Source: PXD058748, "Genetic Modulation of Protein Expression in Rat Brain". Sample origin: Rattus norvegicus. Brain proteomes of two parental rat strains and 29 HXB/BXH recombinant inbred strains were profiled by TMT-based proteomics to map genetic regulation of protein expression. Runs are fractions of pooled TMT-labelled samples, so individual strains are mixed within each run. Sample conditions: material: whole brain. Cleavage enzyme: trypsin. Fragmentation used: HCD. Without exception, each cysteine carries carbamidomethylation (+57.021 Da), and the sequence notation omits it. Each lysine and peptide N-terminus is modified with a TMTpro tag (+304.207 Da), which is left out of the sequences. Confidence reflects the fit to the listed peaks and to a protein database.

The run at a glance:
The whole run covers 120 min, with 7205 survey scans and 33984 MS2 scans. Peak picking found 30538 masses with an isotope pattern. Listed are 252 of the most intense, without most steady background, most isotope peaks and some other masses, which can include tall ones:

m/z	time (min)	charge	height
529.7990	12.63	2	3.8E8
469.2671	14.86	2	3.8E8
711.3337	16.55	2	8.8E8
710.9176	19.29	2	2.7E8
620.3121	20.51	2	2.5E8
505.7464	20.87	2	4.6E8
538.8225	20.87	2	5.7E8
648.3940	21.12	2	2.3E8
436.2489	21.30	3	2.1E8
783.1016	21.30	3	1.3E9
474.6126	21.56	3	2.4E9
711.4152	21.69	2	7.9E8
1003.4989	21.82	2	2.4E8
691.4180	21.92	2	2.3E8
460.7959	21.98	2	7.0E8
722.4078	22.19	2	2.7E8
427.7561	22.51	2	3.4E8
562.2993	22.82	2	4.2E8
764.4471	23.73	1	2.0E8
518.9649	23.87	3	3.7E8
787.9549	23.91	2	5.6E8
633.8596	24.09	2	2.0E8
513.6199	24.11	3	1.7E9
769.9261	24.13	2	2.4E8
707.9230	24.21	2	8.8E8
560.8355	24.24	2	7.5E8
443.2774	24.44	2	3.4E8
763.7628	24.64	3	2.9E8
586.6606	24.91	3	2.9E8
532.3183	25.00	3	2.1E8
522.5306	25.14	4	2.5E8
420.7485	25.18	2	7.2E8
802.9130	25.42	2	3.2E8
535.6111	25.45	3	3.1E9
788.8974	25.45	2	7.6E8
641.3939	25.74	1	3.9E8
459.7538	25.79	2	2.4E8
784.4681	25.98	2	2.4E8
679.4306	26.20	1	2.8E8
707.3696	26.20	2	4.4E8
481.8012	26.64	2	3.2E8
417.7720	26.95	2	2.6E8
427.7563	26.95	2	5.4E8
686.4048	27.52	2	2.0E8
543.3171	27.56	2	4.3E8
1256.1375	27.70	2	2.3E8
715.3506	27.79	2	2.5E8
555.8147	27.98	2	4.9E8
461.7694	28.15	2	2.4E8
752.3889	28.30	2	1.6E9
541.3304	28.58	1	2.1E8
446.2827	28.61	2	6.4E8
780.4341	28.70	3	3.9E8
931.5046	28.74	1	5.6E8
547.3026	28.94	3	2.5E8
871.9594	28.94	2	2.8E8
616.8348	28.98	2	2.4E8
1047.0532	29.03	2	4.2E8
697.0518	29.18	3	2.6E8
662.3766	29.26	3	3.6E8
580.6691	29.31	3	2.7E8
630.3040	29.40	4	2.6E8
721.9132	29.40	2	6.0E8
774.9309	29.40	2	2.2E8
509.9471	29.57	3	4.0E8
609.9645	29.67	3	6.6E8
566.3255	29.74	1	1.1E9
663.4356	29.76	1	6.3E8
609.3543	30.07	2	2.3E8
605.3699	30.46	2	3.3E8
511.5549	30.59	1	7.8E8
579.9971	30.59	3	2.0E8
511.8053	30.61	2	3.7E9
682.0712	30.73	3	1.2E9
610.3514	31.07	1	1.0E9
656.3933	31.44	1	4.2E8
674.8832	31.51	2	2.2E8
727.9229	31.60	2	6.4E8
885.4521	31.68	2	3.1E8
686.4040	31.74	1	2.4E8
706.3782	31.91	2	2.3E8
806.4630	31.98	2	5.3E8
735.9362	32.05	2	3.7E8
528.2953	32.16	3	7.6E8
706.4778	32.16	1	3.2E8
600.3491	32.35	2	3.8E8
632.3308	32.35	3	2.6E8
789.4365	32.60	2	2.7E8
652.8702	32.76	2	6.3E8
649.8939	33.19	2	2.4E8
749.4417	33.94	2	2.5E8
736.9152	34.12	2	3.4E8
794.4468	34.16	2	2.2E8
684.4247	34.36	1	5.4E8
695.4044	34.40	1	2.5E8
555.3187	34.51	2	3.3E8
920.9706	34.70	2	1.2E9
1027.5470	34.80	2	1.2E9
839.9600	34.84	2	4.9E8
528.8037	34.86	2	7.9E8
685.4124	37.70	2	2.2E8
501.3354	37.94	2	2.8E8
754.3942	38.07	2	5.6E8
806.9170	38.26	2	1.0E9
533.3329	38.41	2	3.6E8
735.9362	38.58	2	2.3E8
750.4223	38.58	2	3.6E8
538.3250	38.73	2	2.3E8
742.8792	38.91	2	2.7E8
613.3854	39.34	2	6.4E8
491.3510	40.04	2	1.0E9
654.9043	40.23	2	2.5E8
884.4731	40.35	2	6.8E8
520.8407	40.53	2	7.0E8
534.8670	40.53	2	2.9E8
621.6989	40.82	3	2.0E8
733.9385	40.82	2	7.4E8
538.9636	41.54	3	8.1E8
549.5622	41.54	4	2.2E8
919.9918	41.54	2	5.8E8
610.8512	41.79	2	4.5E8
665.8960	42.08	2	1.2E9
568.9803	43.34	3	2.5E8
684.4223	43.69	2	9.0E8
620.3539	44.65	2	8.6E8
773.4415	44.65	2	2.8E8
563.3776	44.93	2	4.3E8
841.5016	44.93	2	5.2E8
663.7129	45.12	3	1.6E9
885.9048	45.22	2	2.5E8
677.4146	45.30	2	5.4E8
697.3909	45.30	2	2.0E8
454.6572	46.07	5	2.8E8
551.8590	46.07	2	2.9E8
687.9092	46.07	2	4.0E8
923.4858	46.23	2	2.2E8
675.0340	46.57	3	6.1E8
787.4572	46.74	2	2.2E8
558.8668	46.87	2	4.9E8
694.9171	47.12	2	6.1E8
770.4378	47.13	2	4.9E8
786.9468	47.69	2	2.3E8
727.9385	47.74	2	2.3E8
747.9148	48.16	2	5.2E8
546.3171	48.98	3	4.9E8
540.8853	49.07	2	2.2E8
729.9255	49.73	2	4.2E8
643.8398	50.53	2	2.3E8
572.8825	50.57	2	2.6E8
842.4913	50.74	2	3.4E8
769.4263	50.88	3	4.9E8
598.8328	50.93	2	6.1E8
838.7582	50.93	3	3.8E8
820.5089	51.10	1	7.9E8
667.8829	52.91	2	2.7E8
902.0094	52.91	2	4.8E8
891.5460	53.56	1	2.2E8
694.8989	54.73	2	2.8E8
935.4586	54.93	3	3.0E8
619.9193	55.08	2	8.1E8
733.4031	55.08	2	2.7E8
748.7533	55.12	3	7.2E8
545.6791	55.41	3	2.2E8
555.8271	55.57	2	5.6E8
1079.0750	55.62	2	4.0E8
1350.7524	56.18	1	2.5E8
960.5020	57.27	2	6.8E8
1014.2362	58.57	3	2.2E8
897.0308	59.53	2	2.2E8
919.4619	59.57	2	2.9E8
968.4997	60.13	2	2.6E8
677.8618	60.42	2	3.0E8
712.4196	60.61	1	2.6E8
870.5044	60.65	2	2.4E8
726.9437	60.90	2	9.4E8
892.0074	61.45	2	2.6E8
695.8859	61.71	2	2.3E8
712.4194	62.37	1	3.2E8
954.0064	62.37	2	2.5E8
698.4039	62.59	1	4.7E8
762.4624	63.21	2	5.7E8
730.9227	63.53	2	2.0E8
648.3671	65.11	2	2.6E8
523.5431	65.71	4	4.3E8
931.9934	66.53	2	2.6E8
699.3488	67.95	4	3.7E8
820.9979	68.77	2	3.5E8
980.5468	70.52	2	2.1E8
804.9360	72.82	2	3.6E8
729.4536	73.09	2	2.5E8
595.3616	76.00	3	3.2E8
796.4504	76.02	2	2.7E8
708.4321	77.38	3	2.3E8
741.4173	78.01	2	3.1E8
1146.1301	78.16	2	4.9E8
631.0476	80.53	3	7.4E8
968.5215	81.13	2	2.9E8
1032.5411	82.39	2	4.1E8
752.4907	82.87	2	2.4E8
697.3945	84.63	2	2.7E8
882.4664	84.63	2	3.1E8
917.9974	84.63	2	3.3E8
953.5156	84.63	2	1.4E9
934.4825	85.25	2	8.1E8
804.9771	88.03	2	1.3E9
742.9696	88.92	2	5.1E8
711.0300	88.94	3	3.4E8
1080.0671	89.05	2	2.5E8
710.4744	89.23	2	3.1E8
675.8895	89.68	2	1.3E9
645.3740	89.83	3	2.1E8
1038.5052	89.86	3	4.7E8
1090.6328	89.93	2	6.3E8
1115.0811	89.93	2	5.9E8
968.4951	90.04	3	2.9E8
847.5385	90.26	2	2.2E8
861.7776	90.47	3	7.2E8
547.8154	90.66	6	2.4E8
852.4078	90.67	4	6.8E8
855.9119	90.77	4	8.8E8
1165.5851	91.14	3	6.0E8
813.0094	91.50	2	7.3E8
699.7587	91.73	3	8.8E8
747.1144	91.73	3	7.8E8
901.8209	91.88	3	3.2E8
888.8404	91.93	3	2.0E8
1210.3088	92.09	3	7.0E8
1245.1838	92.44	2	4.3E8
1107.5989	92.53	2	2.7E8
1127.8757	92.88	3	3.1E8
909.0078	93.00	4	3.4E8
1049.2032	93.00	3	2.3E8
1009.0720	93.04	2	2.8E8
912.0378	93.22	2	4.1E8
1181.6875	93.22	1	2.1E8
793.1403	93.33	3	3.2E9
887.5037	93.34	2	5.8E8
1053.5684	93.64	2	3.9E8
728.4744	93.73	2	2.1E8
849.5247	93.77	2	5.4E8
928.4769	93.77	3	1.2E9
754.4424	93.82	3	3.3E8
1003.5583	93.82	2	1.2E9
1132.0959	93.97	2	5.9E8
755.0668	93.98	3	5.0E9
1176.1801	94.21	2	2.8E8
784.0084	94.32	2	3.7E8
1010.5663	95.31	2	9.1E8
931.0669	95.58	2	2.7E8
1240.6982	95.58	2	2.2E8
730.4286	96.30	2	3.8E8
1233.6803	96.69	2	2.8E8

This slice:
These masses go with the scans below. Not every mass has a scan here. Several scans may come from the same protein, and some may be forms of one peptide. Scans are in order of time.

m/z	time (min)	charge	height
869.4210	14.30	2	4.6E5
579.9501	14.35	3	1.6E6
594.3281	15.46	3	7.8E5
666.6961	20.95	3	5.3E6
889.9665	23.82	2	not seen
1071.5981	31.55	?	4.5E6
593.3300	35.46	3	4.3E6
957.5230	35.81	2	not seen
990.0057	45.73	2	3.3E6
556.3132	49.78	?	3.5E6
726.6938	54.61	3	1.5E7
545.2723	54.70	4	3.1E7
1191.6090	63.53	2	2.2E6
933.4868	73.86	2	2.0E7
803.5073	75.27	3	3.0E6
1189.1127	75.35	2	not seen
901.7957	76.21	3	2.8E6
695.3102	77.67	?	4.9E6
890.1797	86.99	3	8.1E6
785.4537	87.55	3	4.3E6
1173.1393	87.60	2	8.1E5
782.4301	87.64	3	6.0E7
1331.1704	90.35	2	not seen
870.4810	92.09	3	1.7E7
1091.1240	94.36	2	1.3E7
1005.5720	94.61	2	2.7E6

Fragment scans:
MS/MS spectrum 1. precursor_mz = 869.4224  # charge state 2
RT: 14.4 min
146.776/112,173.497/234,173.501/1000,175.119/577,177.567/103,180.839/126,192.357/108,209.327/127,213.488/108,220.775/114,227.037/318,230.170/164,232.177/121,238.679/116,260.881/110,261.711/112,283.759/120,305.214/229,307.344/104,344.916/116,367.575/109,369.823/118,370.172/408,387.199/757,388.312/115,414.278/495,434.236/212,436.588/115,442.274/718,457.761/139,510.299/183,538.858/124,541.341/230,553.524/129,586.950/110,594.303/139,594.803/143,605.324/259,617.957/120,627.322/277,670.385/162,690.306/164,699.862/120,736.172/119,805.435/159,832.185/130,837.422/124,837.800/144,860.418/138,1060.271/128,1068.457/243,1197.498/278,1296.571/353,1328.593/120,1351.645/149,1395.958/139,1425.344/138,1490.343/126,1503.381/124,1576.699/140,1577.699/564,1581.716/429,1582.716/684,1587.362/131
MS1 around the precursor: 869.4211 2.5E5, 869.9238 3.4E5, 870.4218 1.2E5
Peptide candidates:
* HVESQYSSEPDR (prob. 0.99)
Assigned peaks: 175.119 [y1], 387.199 [y3], 690.306 [y6], 1068.457 [y9], 1197.498 [y10], 1296.571 [y11], 442.274 [b1], 541.341 [b2], 670.385 [b3], 1351.645 [b9], 370.172 [y3-NH3], 414.278 [a1], 860.418 [p-H2O(2+)], 305.214 [whole tag]

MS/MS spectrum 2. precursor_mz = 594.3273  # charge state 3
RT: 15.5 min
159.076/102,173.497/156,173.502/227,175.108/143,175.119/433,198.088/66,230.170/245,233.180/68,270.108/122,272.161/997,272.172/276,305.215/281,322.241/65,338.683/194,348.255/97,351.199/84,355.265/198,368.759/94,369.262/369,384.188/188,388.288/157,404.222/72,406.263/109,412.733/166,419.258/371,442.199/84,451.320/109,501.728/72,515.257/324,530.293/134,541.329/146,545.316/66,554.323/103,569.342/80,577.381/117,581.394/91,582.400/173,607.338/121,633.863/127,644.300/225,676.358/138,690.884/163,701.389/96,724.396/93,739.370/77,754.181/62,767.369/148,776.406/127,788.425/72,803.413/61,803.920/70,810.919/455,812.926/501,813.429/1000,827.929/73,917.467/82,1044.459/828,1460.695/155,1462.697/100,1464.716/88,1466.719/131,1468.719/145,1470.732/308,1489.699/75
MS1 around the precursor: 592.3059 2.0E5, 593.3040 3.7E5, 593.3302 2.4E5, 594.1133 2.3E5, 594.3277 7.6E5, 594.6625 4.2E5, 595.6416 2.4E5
Peptide candidates:
* KPSSEEGGPER (prob. 0.99)
Assigned peaks: 175.119 [y1], 515.257 [y5], 644.300 [y6], 1044.459 [y10], 369.262 [b1(2+)], 569.342 [b5(2+)], 633.863 [b6(2+)], 690.884 [b8(2+)], 384.188 [y3-NH3], 305.215 [whole tag]

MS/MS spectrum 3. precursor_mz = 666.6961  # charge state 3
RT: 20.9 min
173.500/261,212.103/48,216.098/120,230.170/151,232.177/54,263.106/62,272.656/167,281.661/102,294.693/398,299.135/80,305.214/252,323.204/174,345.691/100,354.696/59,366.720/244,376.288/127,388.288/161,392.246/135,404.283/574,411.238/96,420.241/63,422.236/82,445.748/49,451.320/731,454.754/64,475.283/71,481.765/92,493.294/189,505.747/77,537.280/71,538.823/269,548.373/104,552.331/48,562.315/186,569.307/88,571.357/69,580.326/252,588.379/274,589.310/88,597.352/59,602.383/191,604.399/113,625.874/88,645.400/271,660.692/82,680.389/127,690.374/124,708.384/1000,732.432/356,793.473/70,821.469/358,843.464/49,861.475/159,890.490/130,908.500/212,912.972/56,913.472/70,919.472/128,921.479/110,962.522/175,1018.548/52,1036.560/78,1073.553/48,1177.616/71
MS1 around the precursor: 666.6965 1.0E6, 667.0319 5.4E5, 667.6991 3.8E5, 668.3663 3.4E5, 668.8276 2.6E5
Peptide candidates:
* STSQLSQTESGHK (prob. 0.99)
Assigned peaks: 451.320 [y1], 588.379 [y2], 294.693 [y2(2+)], 645.400 [y3], 323.204 [y3(2+)], 732.432 [y4], 366.720 [y4(2+)], 861.475 [y5], 962.522 [y6], 481.765 [y6(2+)], 1177.616 [y8], 589.310 [y8(2+)], 392.246 [b1], 493.294 [b2], 580.326 [b3], 708.384 [b4], 821.469 [b5], 908.500 [b6], 1036.560 [b7], 571.357 [y2-NH3], 843.464 [y5-H2O], 422.236 [y5-H2O(2+)], 1073.553 [y7-NH3], 537.280 [y7-NH3(2+)], 475.283 [b2-H2O], 562.315 [b3-H2O], 690.374 [b4-H2O], 890.490 [b6-H2O], 1018.548 [b7-H2O], 552.331 [a3], 680.389 [a4], 793.473 [a5], 660.692 [p-H2O(3+)], 216.098 [int(SQ)], 305.214 [whole tag]

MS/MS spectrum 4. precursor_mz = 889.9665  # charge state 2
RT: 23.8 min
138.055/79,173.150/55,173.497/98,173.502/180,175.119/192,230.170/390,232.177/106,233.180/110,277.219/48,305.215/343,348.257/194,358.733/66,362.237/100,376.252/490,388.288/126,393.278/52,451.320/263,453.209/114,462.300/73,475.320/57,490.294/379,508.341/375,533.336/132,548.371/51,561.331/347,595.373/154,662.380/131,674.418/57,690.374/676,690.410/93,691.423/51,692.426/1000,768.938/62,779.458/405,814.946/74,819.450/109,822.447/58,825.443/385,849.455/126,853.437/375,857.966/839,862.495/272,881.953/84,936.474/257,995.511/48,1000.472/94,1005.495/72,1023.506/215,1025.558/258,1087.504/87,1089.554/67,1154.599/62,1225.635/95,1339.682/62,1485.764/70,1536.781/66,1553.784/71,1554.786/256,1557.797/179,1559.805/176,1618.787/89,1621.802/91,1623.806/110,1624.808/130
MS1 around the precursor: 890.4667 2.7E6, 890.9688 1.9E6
Peptide candidates:
* ANAEYM[Oxidation]SPSGK (prob. 0.99)
Assigned peaks: 451.320 [y1], 508.341 [y2], 595.373 [y3], 692.426 [y4], 779.458 [y5], 1089.554 [y7], 376.252 [b1], 490.294 [b2], 561.331 [b3], 690.374 [b4], 853.437 [b5], 1000.472 [b6], 1087.504 [b7], 674.418 [y4-H2O], 862.495 [y6-CH4SO], 1025.558 [y7-CH4SO], 1154.599 [y8-CH4SO], 1225.635 [y9-CH4SO], 1339.682 [y10-CH4SO], 936.474 [b6-CH4SO], 1023.506 [b7-CH4SO], 348.257 [a1], 462.300 [a2], 533.336 [a3], 662.380 [a4], 825.443 [a5], 857.966 [p-CH4SO(2+)], 305.215 [whole tag]

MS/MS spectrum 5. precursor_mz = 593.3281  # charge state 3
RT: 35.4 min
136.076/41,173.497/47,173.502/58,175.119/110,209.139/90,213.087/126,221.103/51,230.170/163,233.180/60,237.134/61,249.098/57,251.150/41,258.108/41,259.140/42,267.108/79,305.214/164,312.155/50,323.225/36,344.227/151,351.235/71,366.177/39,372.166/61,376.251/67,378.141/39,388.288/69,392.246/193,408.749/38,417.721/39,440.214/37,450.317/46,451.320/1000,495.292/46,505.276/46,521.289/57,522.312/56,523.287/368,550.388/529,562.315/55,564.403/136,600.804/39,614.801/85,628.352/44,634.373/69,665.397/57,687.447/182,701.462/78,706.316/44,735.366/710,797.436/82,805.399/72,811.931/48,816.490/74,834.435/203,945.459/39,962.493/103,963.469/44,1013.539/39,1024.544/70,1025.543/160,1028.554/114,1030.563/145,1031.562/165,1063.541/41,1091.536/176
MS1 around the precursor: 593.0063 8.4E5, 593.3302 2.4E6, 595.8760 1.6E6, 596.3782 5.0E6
Peptide candidates:
* MSYLYDHLK (prob. 0.90)
Assigned peaks: 451.320 [y1], 564.403 [y2], 701.462 [y3], 351.235 [y3(2+)], 816.490 [y4], 408.749 [y4(2+)], 628.352 [y7(2+)], 523.287 [b2], 962.493 [b5], 505.276 [b2-H2O], 495.292 [a2], 366.177 [int(DHL)], 136.076 [immonium Y], 305.214 [whole tag]

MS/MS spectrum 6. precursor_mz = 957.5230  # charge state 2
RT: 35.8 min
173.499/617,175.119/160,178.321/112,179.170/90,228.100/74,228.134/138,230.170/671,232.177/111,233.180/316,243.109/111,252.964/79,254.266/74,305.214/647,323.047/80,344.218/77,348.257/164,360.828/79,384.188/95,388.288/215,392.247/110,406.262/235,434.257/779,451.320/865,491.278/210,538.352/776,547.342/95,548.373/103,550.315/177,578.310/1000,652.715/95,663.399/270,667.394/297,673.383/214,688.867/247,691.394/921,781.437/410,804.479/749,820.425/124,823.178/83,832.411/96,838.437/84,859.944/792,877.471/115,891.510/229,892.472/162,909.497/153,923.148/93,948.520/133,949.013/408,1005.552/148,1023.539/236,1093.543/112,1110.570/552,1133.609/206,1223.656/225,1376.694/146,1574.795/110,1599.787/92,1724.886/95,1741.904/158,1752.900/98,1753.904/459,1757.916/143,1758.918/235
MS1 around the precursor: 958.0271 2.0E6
Peptide candidates:
* EGSILSNQNESK (prob. 0.99)
Assigned peaks: 451.320 [y1], 538.352 [y2], 667.394 [y3], 781.437 [y4], 909.497 [y5], 1023.539 [y6], 1110.570 [y7], 1223.656 [y8], 434.257 [b1], 491.278 [b2], 578.310 [b3], 691.394 [b4], 804.479 [b5], 891.510 [b6], 1005.552 [b7], 1133.609 [b8], 1376.694 [b10], 892.472 [y5-NH3], 1093.543 [y7-NH3], 673.383 [b4-H2O], 406.262 [a1], 550.315 [a3], 663.399 [a4], 948.520 [p-H2O(2+)], 949.013 [p-NH3(2+)], 243.109 [int(NQ)], 305.214 [whole tag]

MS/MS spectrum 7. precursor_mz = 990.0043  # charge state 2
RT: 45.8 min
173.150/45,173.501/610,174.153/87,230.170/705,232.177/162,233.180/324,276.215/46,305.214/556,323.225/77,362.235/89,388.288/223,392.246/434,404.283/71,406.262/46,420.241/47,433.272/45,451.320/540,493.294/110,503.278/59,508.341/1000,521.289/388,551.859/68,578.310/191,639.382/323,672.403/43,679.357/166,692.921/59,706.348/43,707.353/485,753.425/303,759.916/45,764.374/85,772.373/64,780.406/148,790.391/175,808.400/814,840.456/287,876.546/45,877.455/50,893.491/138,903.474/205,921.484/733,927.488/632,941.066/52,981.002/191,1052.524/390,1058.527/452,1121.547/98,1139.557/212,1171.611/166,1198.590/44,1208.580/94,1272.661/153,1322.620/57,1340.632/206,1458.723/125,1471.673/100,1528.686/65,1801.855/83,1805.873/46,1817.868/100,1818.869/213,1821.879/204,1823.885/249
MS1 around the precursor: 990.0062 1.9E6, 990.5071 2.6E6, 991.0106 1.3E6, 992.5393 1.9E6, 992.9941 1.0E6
Peptide candidates:
* SEGETIMSSNMGK (prob. 0.99)
Assigned peaks: 451.320 [y1], 508.341 [y2], 639.382 [y3], 753.425 [y4], 840.456 [y5], 927.488 [y6], 1058.527 [y7], 1171.611 [y8], 1272.661 [y9], 1458.723 [y11], 392.246 [b1], 521.289 [b2], 578.310 [b3], 707.353 [b4], 808.400 [b5], 921.484 [b6], 1052.524 [b7], 1139.557 [b8], 1340.632 [b10], 1471.673 [b11], 1528.686 [b12], 503.278 [b2-H2O], 790.391 [b5-H2O], 903.474 [b6-H2O], 1121.547 [b8-H2O], 1208.580 [b9-H2O], 1322.620 [b10-H2O], 493.294 [a2], 679.357 [a4], 780.406 [a5], 893.491 [a6], 981.002 [p-H2O(2+)], 305.214 [whole tag]

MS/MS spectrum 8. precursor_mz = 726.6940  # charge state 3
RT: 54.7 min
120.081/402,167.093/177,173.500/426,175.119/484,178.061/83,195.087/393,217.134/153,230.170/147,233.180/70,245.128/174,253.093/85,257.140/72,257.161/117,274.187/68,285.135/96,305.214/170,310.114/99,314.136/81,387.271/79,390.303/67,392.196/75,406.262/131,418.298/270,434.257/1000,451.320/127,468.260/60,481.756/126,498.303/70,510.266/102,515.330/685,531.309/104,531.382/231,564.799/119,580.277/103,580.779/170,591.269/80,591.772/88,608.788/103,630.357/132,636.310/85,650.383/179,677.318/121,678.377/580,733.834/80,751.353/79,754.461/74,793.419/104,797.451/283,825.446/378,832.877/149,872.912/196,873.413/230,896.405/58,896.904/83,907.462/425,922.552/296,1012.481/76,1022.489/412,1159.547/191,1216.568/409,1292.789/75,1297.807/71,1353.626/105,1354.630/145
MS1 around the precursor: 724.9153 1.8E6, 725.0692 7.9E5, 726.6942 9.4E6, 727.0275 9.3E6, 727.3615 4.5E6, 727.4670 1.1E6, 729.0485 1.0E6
Peptide candidates:
* EPFFHGHDNYDQLVR (prob. 0.99)
Assigned peaks: 175.119 [y1], 274.187 [y2], 387.271 [y3], 515.330 [y4], 630.357 [y5], 793.419 [y6], 907.462 [y7], 1022.489 [y8], 1159.547 [y9], 580.277 [y9(2+)], 1216.568 [y10], 608.788 [y10(2+)], 1353.626 [y11], 677.318 [y11(2+)], 872.912 [y14(2+)], 434.257 [b1], 531.309 [b2], 678.377 [b3], 825.446 [b4], 481.756 [b5(2+)], 510.266 [b6(2+)], 636.310 [b8(2+)], 896.405 [b12(2+)], 257.161 [y2-NH3], 498.303 [y4-NH3], 406.262 [a1], 650.383 [a3], 797.451 [a4], 167.093 [int(HG-CO)], 195.087 [int(HG)], 217.134 [int(PF-CO)], 245.128 [int(PF)], 253.093 [int(HD)], 257.140 [int(FH-CO)], 285.135 [int(FH)], 310.114 [int(GHD)], 392.196 [int(PFF)], 120.081 [immonium F], 305.214 [whole tag], 873.413 [y14(2+) isotope], 896.904 [b12(2+) isotope], 1354.630 [y11 isotope]

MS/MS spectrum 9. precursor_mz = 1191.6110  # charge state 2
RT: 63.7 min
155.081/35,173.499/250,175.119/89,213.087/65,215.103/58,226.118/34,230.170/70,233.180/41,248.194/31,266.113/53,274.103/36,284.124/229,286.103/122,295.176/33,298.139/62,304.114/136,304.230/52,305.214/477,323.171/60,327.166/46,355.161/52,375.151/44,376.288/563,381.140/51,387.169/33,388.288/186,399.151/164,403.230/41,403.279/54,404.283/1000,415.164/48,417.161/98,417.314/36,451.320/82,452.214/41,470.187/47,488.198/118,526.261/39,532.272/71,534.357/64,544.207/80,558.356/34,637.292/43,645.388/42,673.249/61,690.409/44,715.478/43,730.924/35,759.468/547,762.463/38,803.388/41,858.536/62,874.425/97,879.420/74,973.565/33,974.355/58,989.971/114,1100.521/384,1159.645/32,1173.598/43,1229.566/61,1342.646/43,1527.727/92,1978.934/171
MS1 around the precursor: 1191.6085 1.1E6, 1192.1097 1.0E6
Peptide candidates:
* VPGPAEGQLEPEAAAEEVER (prob. 0.99)
Assigned peaks: 175.119 [y1], 403.230 [y3], 532.272 [y4], 803.388 [y7], 874.425 [y8], 1100.521 [y10], 1229.566 [y11], 1342.646 [y12], 1527.727 [y14], 1978.934 [y19], 989.971 [y19(2+)], 404.283 [b1], 558.356 [b3], 376.288 [a1], 226.118 [int(GPA)], 298.139 [int(PAE)], 323.171 [int(PGPA)], 355.161 [int(GPAE)], 452.214 [int(PGPAE)], 305.214 [whole tag]

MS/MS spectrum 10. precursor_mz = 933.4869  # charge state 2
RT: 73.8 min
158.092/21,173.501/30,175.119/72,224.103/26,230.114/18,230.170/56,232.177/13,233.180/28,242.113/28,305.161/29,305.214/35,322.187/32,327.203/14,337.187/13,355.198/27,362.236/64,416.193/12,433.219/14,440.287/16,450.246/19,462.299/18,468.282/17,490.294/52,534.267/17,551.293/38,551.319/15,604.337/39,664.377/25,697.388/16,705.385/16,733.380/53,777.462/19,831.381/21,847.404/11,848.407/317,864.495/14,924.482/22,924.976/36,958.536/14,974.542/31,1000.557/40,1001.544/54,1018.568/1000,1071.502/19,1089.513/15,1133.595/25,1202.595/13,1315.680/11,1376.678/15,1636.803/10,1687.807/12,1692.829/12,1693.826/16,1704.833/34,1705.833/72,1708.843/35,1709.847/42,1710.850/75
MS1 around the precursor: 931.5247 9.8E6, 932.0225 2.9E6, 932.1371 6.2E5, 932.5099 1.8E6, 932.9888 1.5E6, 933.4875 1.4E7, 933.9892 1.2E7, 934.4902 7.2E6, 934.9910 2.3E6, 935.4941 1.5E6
Peptide candidates:
* GQNEDPGSLLTQFR (prob. 0.99)
Assigned peaks: 175.119 [y1], 322.187 [y2], 450.246 [y3], 551.293 [y4], 664.377 [y5], 777.462 [y6], 864.495 [y7], 1018.568 [y9], 1133.595 [y10], 1376.678 [y12], 362.236 [b1], 490.294 [b2], 604.337 [b3], 733.380 [b4], 848.407 [b5], 1089.513 [b8], 1202.595 [b9], 1315.680 [b10], 158.092 [y1-NH3], 305.161 [y2-NH3], 433.219 [y3-NH3], 534.267 [y4-NH3], 1000.557 [y9-H2O], 1001.544 [y9-NH3], 831.381 [b5-NH3], 1071.502 [b8-H2O], 462.299 [a2], 705.385 [a4], 924.482 [p-H2O(2+)], 924.976 [p-NH3(2+)], 224.103 [int(PGS-H2O)], 230.114 [int(TQ)], 242.113 [int(PGS)], 355.198 [int(PGSL)], 468.282 [int(PGSLL)], 305.214 [whole tag]

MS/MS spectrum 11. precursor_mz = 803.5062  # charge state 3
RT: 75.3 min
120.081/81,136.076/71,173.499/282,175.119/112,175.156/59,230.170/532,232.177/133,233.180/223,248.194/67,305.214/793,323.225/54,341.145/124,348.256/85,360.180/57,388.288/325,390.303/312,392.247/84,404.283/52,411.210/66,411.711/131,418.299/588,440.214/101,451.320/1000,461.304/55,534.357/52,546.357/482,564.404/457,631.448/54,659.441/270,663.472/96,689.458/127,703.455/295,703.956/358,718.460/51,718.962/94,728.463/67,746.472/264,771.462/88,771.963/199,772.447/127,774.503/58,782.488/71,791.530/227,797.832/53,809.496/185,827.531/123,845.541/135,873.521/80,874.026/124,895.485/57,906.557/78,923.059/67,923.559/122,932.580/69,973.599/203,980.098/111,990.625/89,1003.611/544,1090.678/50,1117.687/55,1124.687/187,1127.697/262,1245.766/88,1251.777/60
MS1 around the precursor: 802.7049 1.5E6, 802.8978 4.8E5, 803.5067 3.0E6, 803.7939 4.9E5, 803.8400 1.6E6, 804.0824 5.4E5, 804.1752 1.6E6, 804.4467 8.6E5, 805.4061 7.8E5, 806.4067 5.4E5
Peptide candidates:
* LQLSVQKPDQVIK (prob. 0.99)
Assigned peaks: 451.320 [y1], 564.404 [y2], 663.472 [y3], 791.530 [y4], 906.557 [y5], 1003.611 [y6], 718.460 [y7(2+)], 782.488 [y8(2+)], 418.299 [b1], 546.357 [b2], 659.441 [b3], 746.472 [b4], 845.541 [b5], 973.599 [b6], 703.455 [b7(2+)], 809.496 [b9(2+)], 873.521 [b10(2+)], 923.059 [b11(2+)], 774.503 [y4-NH3], 728.463 [b4-H2O], 827.531 [b5-H2O], 390.303 [a1], 631.448 [a3], 797.832 [p-NH3(3+)], 341.145 [int(PDQ)], 440.214 [int(PDQV)], 305.214 [whole tag], 703.956 [b7(2+) isotope], 874.026 [b10(2+) isotope], 923.559 [b11(2+) isotope]

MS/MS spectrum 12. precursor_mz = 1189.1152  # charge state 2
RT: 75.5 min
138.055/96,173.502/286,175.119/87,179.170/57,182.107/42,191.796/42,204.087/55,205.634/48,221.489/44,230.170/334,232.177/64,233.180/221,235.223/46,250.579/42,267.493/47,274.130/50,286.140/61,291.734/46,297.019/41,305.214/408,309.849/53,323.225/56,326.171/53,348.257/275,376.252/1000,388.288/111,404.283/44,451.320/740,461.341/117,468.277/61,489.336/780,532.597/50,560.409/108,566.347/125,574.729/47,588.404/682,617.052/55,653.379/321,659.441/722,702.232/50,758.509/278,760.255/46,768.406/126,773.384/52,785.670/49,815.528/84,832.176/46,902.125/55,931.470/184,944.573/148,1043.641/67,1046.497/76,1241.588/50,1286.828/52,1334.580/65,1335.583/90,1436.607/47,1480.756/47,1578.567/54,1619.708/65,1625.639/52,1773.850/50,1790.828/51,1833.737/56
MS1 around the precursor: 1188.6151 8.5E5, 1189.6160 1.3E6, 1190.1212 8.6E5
Peptide candidates:
* ALVAVGEVCQDYDSDK (prob. 0.99)
Assigned peaks: 451.320 [y1], 566.347 [y2], 653.379 [y3], 768.406 [y4], 931.470 [y5], 1046.497 [y6], 1334.580 [y8], 1619.708 [y11], 376.252 [b1], 489.336 [b2], 588.404 [b3], 659.441 [b4], 758.509 [b5], 815.528 [b6], 944.573 [b7], 1043.641 [b8], 348.257 [a1], 461.341 [a2], 560.409 [a3], 286.140 [int(VGE)], 305.214 [whole tag], 1335.583 [y8 isotope]

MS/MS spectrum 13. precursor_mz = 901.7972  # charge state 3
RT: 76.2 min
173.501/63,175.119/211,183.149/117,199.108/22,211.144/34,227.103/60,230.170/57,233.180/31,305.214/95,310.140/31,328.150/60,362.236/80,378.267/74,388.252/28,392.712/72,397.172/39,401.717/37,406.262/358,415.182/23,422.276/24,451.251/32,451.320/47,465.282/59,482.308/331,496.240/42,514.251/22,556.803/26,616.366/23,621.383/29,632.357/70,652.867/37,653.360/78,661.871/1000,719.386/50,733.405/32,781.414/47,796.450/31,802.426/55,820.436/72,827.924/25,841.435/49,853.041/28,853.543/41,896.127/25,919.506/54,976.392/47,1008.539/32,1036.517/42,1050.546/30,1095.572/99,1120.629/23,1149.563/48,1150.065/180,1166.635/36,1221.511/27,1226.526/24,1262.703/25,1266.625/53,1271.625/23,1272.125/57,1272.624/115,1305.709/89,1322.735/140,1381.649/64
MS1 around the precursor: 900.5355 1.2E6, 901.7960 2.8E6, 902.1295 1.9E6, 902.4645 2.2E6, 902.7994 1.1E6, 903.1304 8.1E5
Peptide candidates:
* TPETSVMSEDPISNLCRPPLR (prob. 0.99)
Assigned peaks: 175.119 [y1], 482.308 [y4], 556.803 [y9(2+)], 1322.735 [y11], 661.871 [y11(2+)], 719.386 [y12(2+)], 1036.517 [y18(2+)], 1149.563 [y20(2+)], 406.262 [b1], 632.357 [b3], 733.405 [b4], 820.436 [b5], 919.506 [b6], 1050.546 [b7], 1266.625 [b9], 1381.649 [b10], 465.282 [y4-NH3], 621.383 [y5-NH3], 781.414 [y6-NH3], 1008.539 [y8-NH3], 1095.572 [y9-NH3], 1305.709 [y11-NH3], 652.867 [y11-H2O(2+)], 653.360 [y11-NH3(2+)], 802.426 [b5-H2O], 378.267 [a1], 896.127 [p-NH3(3+)], 183.149 [int(PI-CO)], 199.108 [int(PE-CO)], 211.144 [int(PI)], 227.103 [int(PE)], 310.140 [int(PET-H2O)], 328.150 [int(PET)], 415.182 [int(PETS)], 514.251 [int(PETSV)], 305.214 [whole tag]

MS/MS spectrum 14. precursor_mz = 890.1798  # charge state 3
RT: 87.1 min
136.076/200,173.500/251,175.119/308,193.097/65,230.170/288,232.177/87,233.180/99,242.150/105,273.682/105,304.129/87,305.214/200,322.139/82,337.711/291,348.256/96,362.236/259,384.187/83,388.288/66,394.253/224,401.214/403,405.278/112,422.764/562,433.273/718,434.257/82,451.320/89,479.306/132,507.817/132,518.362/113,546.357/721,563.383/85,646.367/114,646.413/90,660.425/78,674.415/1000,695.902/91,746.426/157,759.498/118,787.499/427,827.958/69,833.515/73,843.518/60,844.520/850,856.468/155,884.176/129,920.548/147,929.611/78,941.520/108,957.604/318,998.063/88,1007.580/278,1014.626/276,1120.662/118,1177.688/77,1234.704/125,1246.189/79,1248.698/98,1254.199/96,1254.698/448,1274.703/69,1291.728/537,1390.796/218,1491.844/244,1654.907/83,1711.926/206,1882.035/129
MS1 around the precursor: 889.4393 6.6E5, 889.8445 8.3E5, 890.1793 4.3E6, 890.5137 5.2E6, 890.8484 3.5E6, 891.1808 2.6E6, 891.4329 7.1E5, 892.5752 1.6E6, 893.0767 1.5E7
Peptide candidates:
* GAIQLGIGYTVGNLSSKPER (prob. 0.99)
Assigned peaks: 175.119 [y1], 401.214 [y3], 833.515 [y4], 920.548 [y5], 1007.580 [y6], 1120.662 [y7], 1234.704 [y8], 1291.728 [y9], 646.367 [y9(2+)], 1390.796 [y10], 695.902 [y10(2+)], 1491.844 [y11], 746.426 [y11(2+)], 1654.907 [y12], 827.958 [y12(2+)], 1711.926 [y13], 856.468 [y13(2+)], 1882.035 [y15], 941.520 [y15(2+)], 998.063 [y16(2+)], 362.236 [b1], 433.273 [b2], 546.357 [b3], 674.415 [b4], 787.499 [b5], 844.520 [b6], 957.604 [b7], 1014.626 [b8], 1177.688 [b9], 384.187 [y3-NH3], 1274.703 [y9-NH3], 405.278 [a2], 518.362 [a3], 929.611 [a7], 884.176 [p-H2O(3+)], 242.150 [int(IQ)], 304.129 [int(GYT-H2O)], 322.139 [int(GYT)], 136.076 [immonium Y], 305.214 [whole tag]

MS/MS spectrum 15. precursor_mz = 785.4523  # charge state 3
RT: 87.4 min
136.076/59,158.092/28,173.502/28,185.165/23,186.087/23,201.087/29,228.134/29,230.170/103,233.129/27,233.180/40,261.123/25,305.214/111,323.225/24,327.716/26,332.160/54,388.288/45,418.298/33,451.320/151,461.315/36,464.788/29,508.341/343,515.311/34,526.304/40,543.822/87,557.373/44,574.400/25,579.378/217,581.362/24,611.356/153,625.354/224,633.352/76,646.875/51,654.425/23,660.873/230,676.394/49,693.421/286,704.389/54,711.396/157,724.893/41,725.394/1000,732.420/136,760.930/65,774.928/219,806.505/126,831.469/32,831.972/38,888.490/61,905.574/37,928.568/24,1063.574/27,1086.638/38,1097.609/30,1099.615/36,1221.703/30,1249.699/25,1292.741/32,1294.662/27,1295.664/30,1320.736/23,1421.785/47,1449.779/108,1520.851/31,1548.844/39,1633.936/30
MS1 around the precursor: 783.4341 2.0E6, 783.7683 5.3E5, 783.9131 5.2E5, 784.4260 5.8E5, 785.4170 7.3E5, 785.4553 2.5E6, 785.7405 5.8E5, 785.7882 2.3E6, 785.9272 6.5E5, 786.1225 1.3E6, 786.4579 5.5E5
Peptide candidates:
* RLPWATGYAEVINAGK (prob. 0.99)
Assigned peaks: 451.320 [y1], 508.341 [y2], 579.378 [y3], 693.421 [y4], 806.505 [y5], 905.574 [y6], 461.315 [b1], 574.400 [b2], 928.568 [b5], 464.788 [b5(2+)], 515.311 [b6(2+)], 1086.638 [b7], 543.822 [b7(2+)], 1249.699 [b8], 625.354 [b8(2+)], 1320.736 [b9], 660.873 [b9(2+)], 1449.779 [b10], 725.394 [b10(2+)], 1548.844 [b11], 774.928 [b11(2+)], 831.469 [b12(2+)], 888.490 [b13(2+)], 676.394 [y4-NH3], 557.373 [b2-NH3], 654.425 [b3-NH3], 327.716 [b3-NH3(2+)], 1221.703 [a8], 1292.741 [a9], 1421.785 [a10], 1520.851 [a11], 158.092 [int(NA-CO)], 186.087 [int(NA)], 201.087 [int(AE)], 228.134 [int(IN)], 136.076 [immonium Y], 305.214 [whole tag], 831.972 [b12(2+) isotope]

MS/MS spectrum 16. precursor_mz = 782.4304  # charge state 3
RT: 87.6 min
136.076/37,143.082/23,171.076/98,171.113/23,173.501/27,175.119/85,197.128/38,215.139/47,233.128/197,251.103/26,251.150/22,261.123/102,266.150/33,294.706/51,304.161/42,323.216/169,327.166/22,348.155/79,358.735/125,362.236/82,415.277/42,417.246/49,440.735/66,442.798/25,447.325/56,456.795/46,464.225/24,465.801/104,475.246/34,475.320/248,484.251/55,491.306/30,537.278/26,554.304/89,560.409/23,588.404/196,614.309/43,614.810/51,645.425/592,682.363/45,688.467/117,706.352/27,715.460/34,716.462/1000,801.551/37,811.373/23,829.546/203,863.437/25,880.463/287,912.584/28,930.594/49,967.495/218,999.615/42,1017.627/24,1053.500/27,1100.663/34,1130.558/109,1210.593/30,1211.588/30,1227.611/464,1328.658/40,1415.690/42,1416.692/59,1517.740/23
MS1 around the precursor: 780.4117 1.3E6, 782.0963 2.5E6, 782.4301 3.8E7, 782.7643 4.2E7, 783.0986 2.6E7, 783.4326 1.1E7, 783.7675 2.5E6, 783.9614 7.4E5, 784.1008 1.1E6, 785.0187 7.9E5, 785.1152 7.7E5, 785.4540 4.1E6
Peptide candidates:
* GLLGALTSTPYSPTQHLER (prob. 0.99)
Assigned peaks: 175.119 [y1], 304.161 [y2], 417.246 [y3], 554.304 [y4], 682.363 [y5], 880.463 [y7], 440.735 [y7(2+)], 967.495 [y8], 484.251 [y8(2+)], 1130.558 [y9], 1227.611 [y10], 614.309 [y10(2+)], 1328.658 [y11], 1415.690 [y12], 362.236 [b1], 475.320 [b2], 588.404 [b3], 645.425 [b4], 716.462 [b5], 829.546 [b6], 930.594 [b7], 1017.627 [b8], 537.278 [y4-NH3], 863.437 [y7-NH3], 475.246 [y8-H2O(2+)], 1210.593 [y10-NH3], 912.584 [b7-H2O], 999.615 [b8-H2O], 1100.663 [b9-H2O], 447.325 [a2], 560.409 [a3], 688.467 [a5], 801.551 [a6], 171.113 [int(LG)], 197.128 [int(LT-H2O)], 215.139 [int(LT)], 233.128 [int(PY-CO)], 251.103 [int(YS)], 251.150 [int(HL)], 261.123 [int(PY)], 327.166 [int(PTQ)], 348.155 [int(PYS)], 464.225 [int(PTQH)], 706.352 [int(PTQHLE)], 136.076 [immonium Y], 614.810 [y10(2+) isotope], 1211.588 [y10-NH3 isotope], 1416.692 [y12 isotope]

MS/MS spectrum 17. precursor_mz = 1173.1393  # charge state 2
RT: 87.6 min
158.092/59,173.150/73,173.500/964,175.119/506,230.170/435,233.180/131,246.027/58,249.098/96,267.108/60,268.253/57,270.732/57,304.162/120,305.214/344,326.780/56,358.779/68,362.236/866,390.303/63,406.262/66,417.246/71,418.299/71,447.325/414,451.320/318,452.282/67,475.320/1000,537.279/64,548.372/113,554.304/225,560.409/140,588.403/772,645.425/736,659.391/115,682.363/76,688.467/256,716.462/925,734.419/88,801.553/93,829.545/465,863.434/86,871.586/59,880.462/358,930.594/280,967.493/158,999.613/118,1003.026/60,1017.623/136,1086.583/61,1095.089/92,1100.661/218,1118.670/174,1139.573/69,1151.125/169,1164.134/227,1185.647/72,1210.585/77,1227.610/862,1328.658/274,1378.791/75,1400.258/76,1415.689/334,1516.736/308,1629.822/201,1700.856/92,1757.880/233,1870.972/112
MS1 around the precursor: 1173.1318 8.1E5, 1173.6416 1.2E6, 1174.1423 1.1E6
Same neutral mass as scan 16, at another charge and at about the same time. Recurring here: that scan's y3, y4, y5, y7, y8, y10, y11 and y12.
Peptide candidates:
* GLLGALTSTPYSPTQHLER (prob. 0.99)
Assigned peaks: 175.119 [y1], 304.162 [y2], 417.246 [y3], 554.304 [y4], 682.363 [y5], 880.462 [y7], 967.493 [y8], 1227.610 [y10], 1328.658 [y11], 1415.689 [y12], 1516.736 [y13], 1629.822 [y14], 1700.856 [y15], 1757.880 [y16], 1870.972 [y17], 362.236 [b1], 475.320 [b2], 588.403 [b3], 645.425 [b4], 716.462 [b5], 829.545 [b6], 930.594 [b7], 1017.623 [b8], 1118.670 [b9], 1378.791 [b11], 158.092 [y1-NH3], 537.279 [y4-NH3], 863.434 [y7-NH3], 1210.585 [y10-NH3], 999.613 [b8-H2O], 1100.661 [b9-H2O], 447.325 [a2], 560.409 [a3], 688.467 [a5], 801.553 [a6], 1164.134 [p-H2O(2+)], 305.214 [whole tag]

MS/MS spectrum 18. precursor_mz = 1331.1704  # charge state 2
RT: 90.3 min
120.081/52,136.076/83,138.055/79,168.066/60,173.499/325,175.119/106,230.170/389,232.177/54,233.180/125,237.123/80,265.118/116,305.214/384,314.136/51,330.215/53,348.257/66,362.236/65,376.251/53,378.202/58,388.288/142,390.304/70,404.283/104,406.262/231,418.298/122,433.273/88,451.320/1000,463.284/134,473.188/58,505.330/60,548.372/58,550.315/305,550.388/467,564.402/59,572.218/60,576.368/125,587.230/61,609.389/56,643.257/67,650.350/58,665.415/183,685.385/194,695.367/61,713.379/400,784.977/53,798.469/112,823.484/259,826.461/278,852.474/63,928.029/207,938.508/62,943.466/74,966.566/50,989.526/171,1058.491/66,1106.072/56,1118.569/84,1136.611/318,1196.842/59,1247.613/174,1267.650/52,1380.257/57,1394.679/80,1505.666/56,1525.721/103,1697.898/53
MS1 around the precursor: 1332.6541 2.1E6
Peptide candidates:
* TGSYIYEEFMPTDGTDVK (prob. 0.99)
Assigned peaks: 451.320 [y1], 550.388 [y2], 665.415 [y3], 823.484 [y5], 938.508 [y6], 1136.611 [y8], 1267.650 [y9], 406.262 [b1], 463.284 [b2], 550.315 [b3], 713.379 [b4], 826.461 [b5], 989.526 [b6], 1118.569 [b7], 1247.613 [b8], 1394.679 [b9], 1525.721 [b10], 695.367 [b4-H2O], 685.385 [a4], 798.469 [a5], 314.136 [int(PTD)], 587.230 [int(PTDGTD)], 120.081 [immonium F], 136.076 [immonium Y], 305.214 [whole tag]

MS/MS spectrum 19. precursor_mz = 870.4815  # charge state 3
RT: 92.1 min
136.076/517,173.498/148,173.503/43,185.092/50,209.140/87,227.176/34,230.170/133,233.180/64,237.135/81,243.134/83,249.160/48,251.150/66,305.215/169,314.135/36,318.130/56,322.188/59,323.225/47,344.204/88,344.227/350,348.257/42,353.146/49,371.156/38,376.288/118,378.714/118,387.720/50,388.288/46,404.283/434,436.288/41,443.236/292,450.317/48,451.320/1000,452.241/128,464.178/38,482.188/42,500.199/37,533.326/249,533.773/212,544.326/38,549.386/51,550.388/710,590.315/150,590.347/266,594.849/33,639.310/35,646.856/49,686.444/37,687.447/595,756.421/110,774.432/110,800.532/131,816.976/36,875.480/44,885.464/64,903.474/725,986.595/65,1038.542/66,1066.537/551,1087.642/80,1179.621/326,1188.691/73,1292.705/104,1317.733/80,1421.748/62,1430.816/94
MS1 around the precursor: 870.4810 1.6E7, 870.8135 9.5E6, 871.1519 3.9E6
Peptide candidates:
* VEGPSEYILETTDALHVK (prob. 0.99)
Assigned peaks: 451.320 [y1], 550.388 [y2], 687.447 [y3], 344.227 [y3(2+)], 800.532 [y4], 436.288 [y5(2+)], 986.595 [y6], 1087.642 [y7], 544.326 [y7(2+)], 1188.691 [y8], 594.849 [y8(2+)], 1317.733 [y9], 1430.816 [y10], 404.283 [b1], 533.326 [b2], 590.347 [b3], 774.432 [b5], 903.474 [b6], 1066.537 [b7], 1179.621 [b8], 1292.705 [b9], 1421.748 [b10], 756.421 [b5-H2O], 885.464 [b6-H2O], 376.288 [a1], 875.480 [a6], 1038.542 [a7], 185.092 [int(PS)], 209.140 [int(HV-CO)], 227.176 [int(IL)], 237.135 [int(HV)], 243.134 [int(LE)], 251.150 [int(LH)], 314.135 [int(PSE)], 318.130 [int(TTD)], 322.188 [int(ALH)], 371.156 [int(EGPS)], 136.076 [immonium Y], 305.215 [whole tag]

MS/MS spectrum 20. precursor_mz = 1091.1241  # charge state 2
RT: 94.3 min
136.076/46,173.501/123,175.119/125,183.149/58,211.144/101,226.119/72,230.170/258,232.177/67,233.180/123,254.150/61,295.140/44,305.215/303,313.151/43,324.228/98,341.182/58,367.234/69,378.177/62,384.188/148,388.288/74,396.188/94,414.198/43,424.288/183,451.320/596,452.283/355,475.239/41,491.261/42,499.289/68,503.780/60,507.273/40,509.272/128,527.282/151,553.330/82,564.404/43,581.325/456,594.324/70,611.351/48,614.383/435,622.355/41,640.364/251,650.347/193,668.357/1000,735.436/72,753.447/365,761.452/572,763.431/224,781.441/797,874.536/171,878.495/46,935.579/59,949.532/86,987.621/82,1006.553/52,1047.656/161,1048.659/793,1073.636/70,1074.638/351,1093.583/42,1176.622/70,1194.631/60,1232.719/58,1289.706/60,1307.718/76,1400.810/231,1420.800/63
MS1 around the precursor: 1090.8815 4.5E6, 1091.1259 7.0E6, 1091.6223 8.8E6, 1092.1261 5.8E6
Peptide candidates:
* FESLPAGSTLIFYK (prob. 0.99)
Assigned peaks: 451.320 [y1], 614.383 [y2], 761.452 [y3], 874.536 [y4], 987.621 [y5], 1232.719 [y8], 1400.810 [y10], 452.283 [b1], 581.325 [b2], 668.357 [b3], 781.441 [b4], 878.495 [b5], 949.532 [b6], 1006.553 [b7], 1093.583 [b8], 1194.631 [b9], 1307.718 [b10], 1420.800 [b11], 650.347 [b3-H2O], 763.431 [b4-H2O], 1176.622 [b9-H2O], 1289.706 [b10-H2O], 424.288 [a1], 553.330 [a2], 640.364 [a3], 753.447 [a4], 183.149 [int(LP-CO)], 211.144 [int(LP)], 226.119 [int(PAG)], 313.151 [int(PAGS)], 414.198 [int(PAGST)], 527.282 [int(PAGSTL)], 136.076 [immonium Y], 305.215 [whole tag]

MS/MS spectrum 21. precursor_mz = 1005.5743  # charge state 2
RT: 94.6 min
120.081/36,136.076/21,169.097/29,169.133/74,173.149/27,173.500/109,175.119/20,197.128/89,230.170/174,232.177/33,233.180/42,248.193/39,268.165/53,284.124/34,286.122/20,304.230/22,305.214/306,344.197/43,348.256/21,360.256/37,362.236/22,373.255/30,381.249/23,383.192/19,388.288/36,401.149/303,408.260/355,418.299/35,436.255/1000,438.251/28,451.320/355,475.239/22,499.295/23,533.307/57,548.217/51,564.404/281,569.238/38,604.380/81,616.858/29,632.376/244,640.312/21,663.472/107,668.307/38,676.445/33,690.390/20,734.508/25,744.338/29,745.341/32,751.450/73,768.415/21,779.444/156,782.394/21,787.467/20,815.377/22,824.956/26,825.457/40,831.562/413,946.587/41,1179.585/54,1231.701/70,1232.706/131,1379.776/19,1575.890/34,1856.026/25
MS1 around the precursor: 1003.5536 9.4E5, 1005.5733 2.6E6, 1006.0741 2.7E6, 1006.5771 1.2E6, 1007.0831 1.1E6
Peptide candidates:
* MPVFPGMDPAVLK (prob. 0.99)
Assigned peaks: 451.320 [y1], 564.404 [y2], 663.472 [y3], 734.508 [y4], 831.562 [y5], 946.587 [y6], 1231.701 [y9], 436.255 [b1], 533.307 [b2], 632.376 [b3], 779.444 [b4], 1179.585 [b8], 408.260 [a1], 604.380 [a3], 751.450 [a4], 169.097 [int(PA)], 169.133 [int(PV-CO)], 197.128 [int(PV)], 268.165 [int(PAV)], 284.124 [int(DPA)], 286.122 [int(PGM)], 344.197 [int(PVF)], 381.249 [int(PAVL)], 383.192 [int(DPAV)], 401.149 [int(PGMD)], 569.238 [int(PGMDPA)], 120.081 [immonium F], 305.214 [whole tag]

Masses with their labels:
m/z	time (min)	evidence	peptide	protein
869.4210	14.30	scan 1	HVESQYSSEPDR	a variant or close relative of Rims1
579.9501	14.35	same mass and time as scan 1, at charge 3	HVESQYSSEPDR	a variant or close relative of Rims1
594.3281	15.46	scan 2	KPSSEEGGPER	Rims1
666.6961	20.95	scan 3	STSQLSQTESGHK	Rims1
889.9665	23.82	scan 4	ANAEYM[Oxidation]SPSGK	Mtx2
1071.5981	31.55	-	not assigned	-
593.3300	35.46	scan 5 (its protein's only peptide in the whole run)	MSYLYDHLK	C14h5orf52 (rests on one peptide)
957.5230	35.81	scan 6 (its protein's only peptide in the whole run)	EGSILSNQNESK	Dffa (rests on one peptide)
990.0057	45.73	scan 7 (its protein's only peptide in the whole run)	SEGETIMSSNMGK	Arcn1 (rests on one peptide)
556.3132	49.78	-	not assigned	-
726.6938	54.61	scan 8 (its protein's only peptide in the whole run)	EPFFHGHDNYDQLVR	Csnk2a1 (rests on one peptide)
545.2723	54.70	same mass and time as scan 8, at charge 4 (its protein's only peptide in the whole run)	EPFFHGHDNYDQLVR	Csnk2a1 (rests on one peptide)
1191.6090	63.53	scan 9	VPGPAEGQLEPEAAAEEVER	Tmem132a
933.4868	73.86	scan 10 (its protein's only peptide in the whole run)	GQNEDPGSLLTQFR	Slc3a2 (rests on one peptide)
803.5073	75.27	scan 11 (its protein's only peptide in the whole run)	LQLSVQKPDQVIK	Med28 (rests on one peptide)
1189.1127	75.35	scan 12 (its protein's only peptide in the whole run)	ALVAVGEVCQDYDSDK	Cpne7 (rests on one peptide)
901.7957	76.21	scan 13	TPETSVMSEDPISNLCRPPLR	Tor1aip1
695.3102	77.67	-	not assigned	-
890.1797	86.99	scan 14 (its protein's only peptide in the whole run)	GAIQLGIGYTVGNLSSKPER	Pip5k1c (rests on one peptide)
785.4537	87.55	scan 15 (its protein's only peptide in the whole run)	RLPWATGYAEVINAGK	Ppm1h (rests on one peptide)
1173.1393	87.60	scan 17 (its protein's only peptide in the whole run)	GLLGALTSTPYSPTQHLER	Cyrib (rests on one peptide)
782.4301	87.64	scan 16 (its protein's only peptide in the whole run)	GLLGALTSTPYSPTQHLER	Cyrib (rests on one peptide)
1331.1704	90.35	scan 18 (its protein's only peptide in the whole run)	TGSYIYEEFMPTDGTDVK	Ppip5k1 (rests on one peptide)
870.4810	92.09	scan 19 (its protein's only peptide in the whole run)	VEGPSEYILETTDALHVK	Sh2b1 (rests on one peptide)
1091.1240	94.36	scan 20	FESLPAGSTLIFYK	Tor1aip1 (or a close relative)
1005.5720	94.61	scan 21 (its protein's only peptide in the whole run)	MPVFPGMDPAVLK	KIAA1671 homolog (A0A0G2JZ88) (rests on one peptide)

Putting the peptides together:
- Scans 1, 2 and 3: 3 peptides of Regulating synaptic membrane exocytosis protein 1 (Rims1, Q9JIR4) or of its close relatives.
- Scans 13 and 20: 2 peptides of Torsin-1A-interacting protein 1 (Tor1aip1, Q5PQX1). These scans cover residues 182-202 and 481-494 of its 583 residues. 1 of the peptides could also come from a close relative.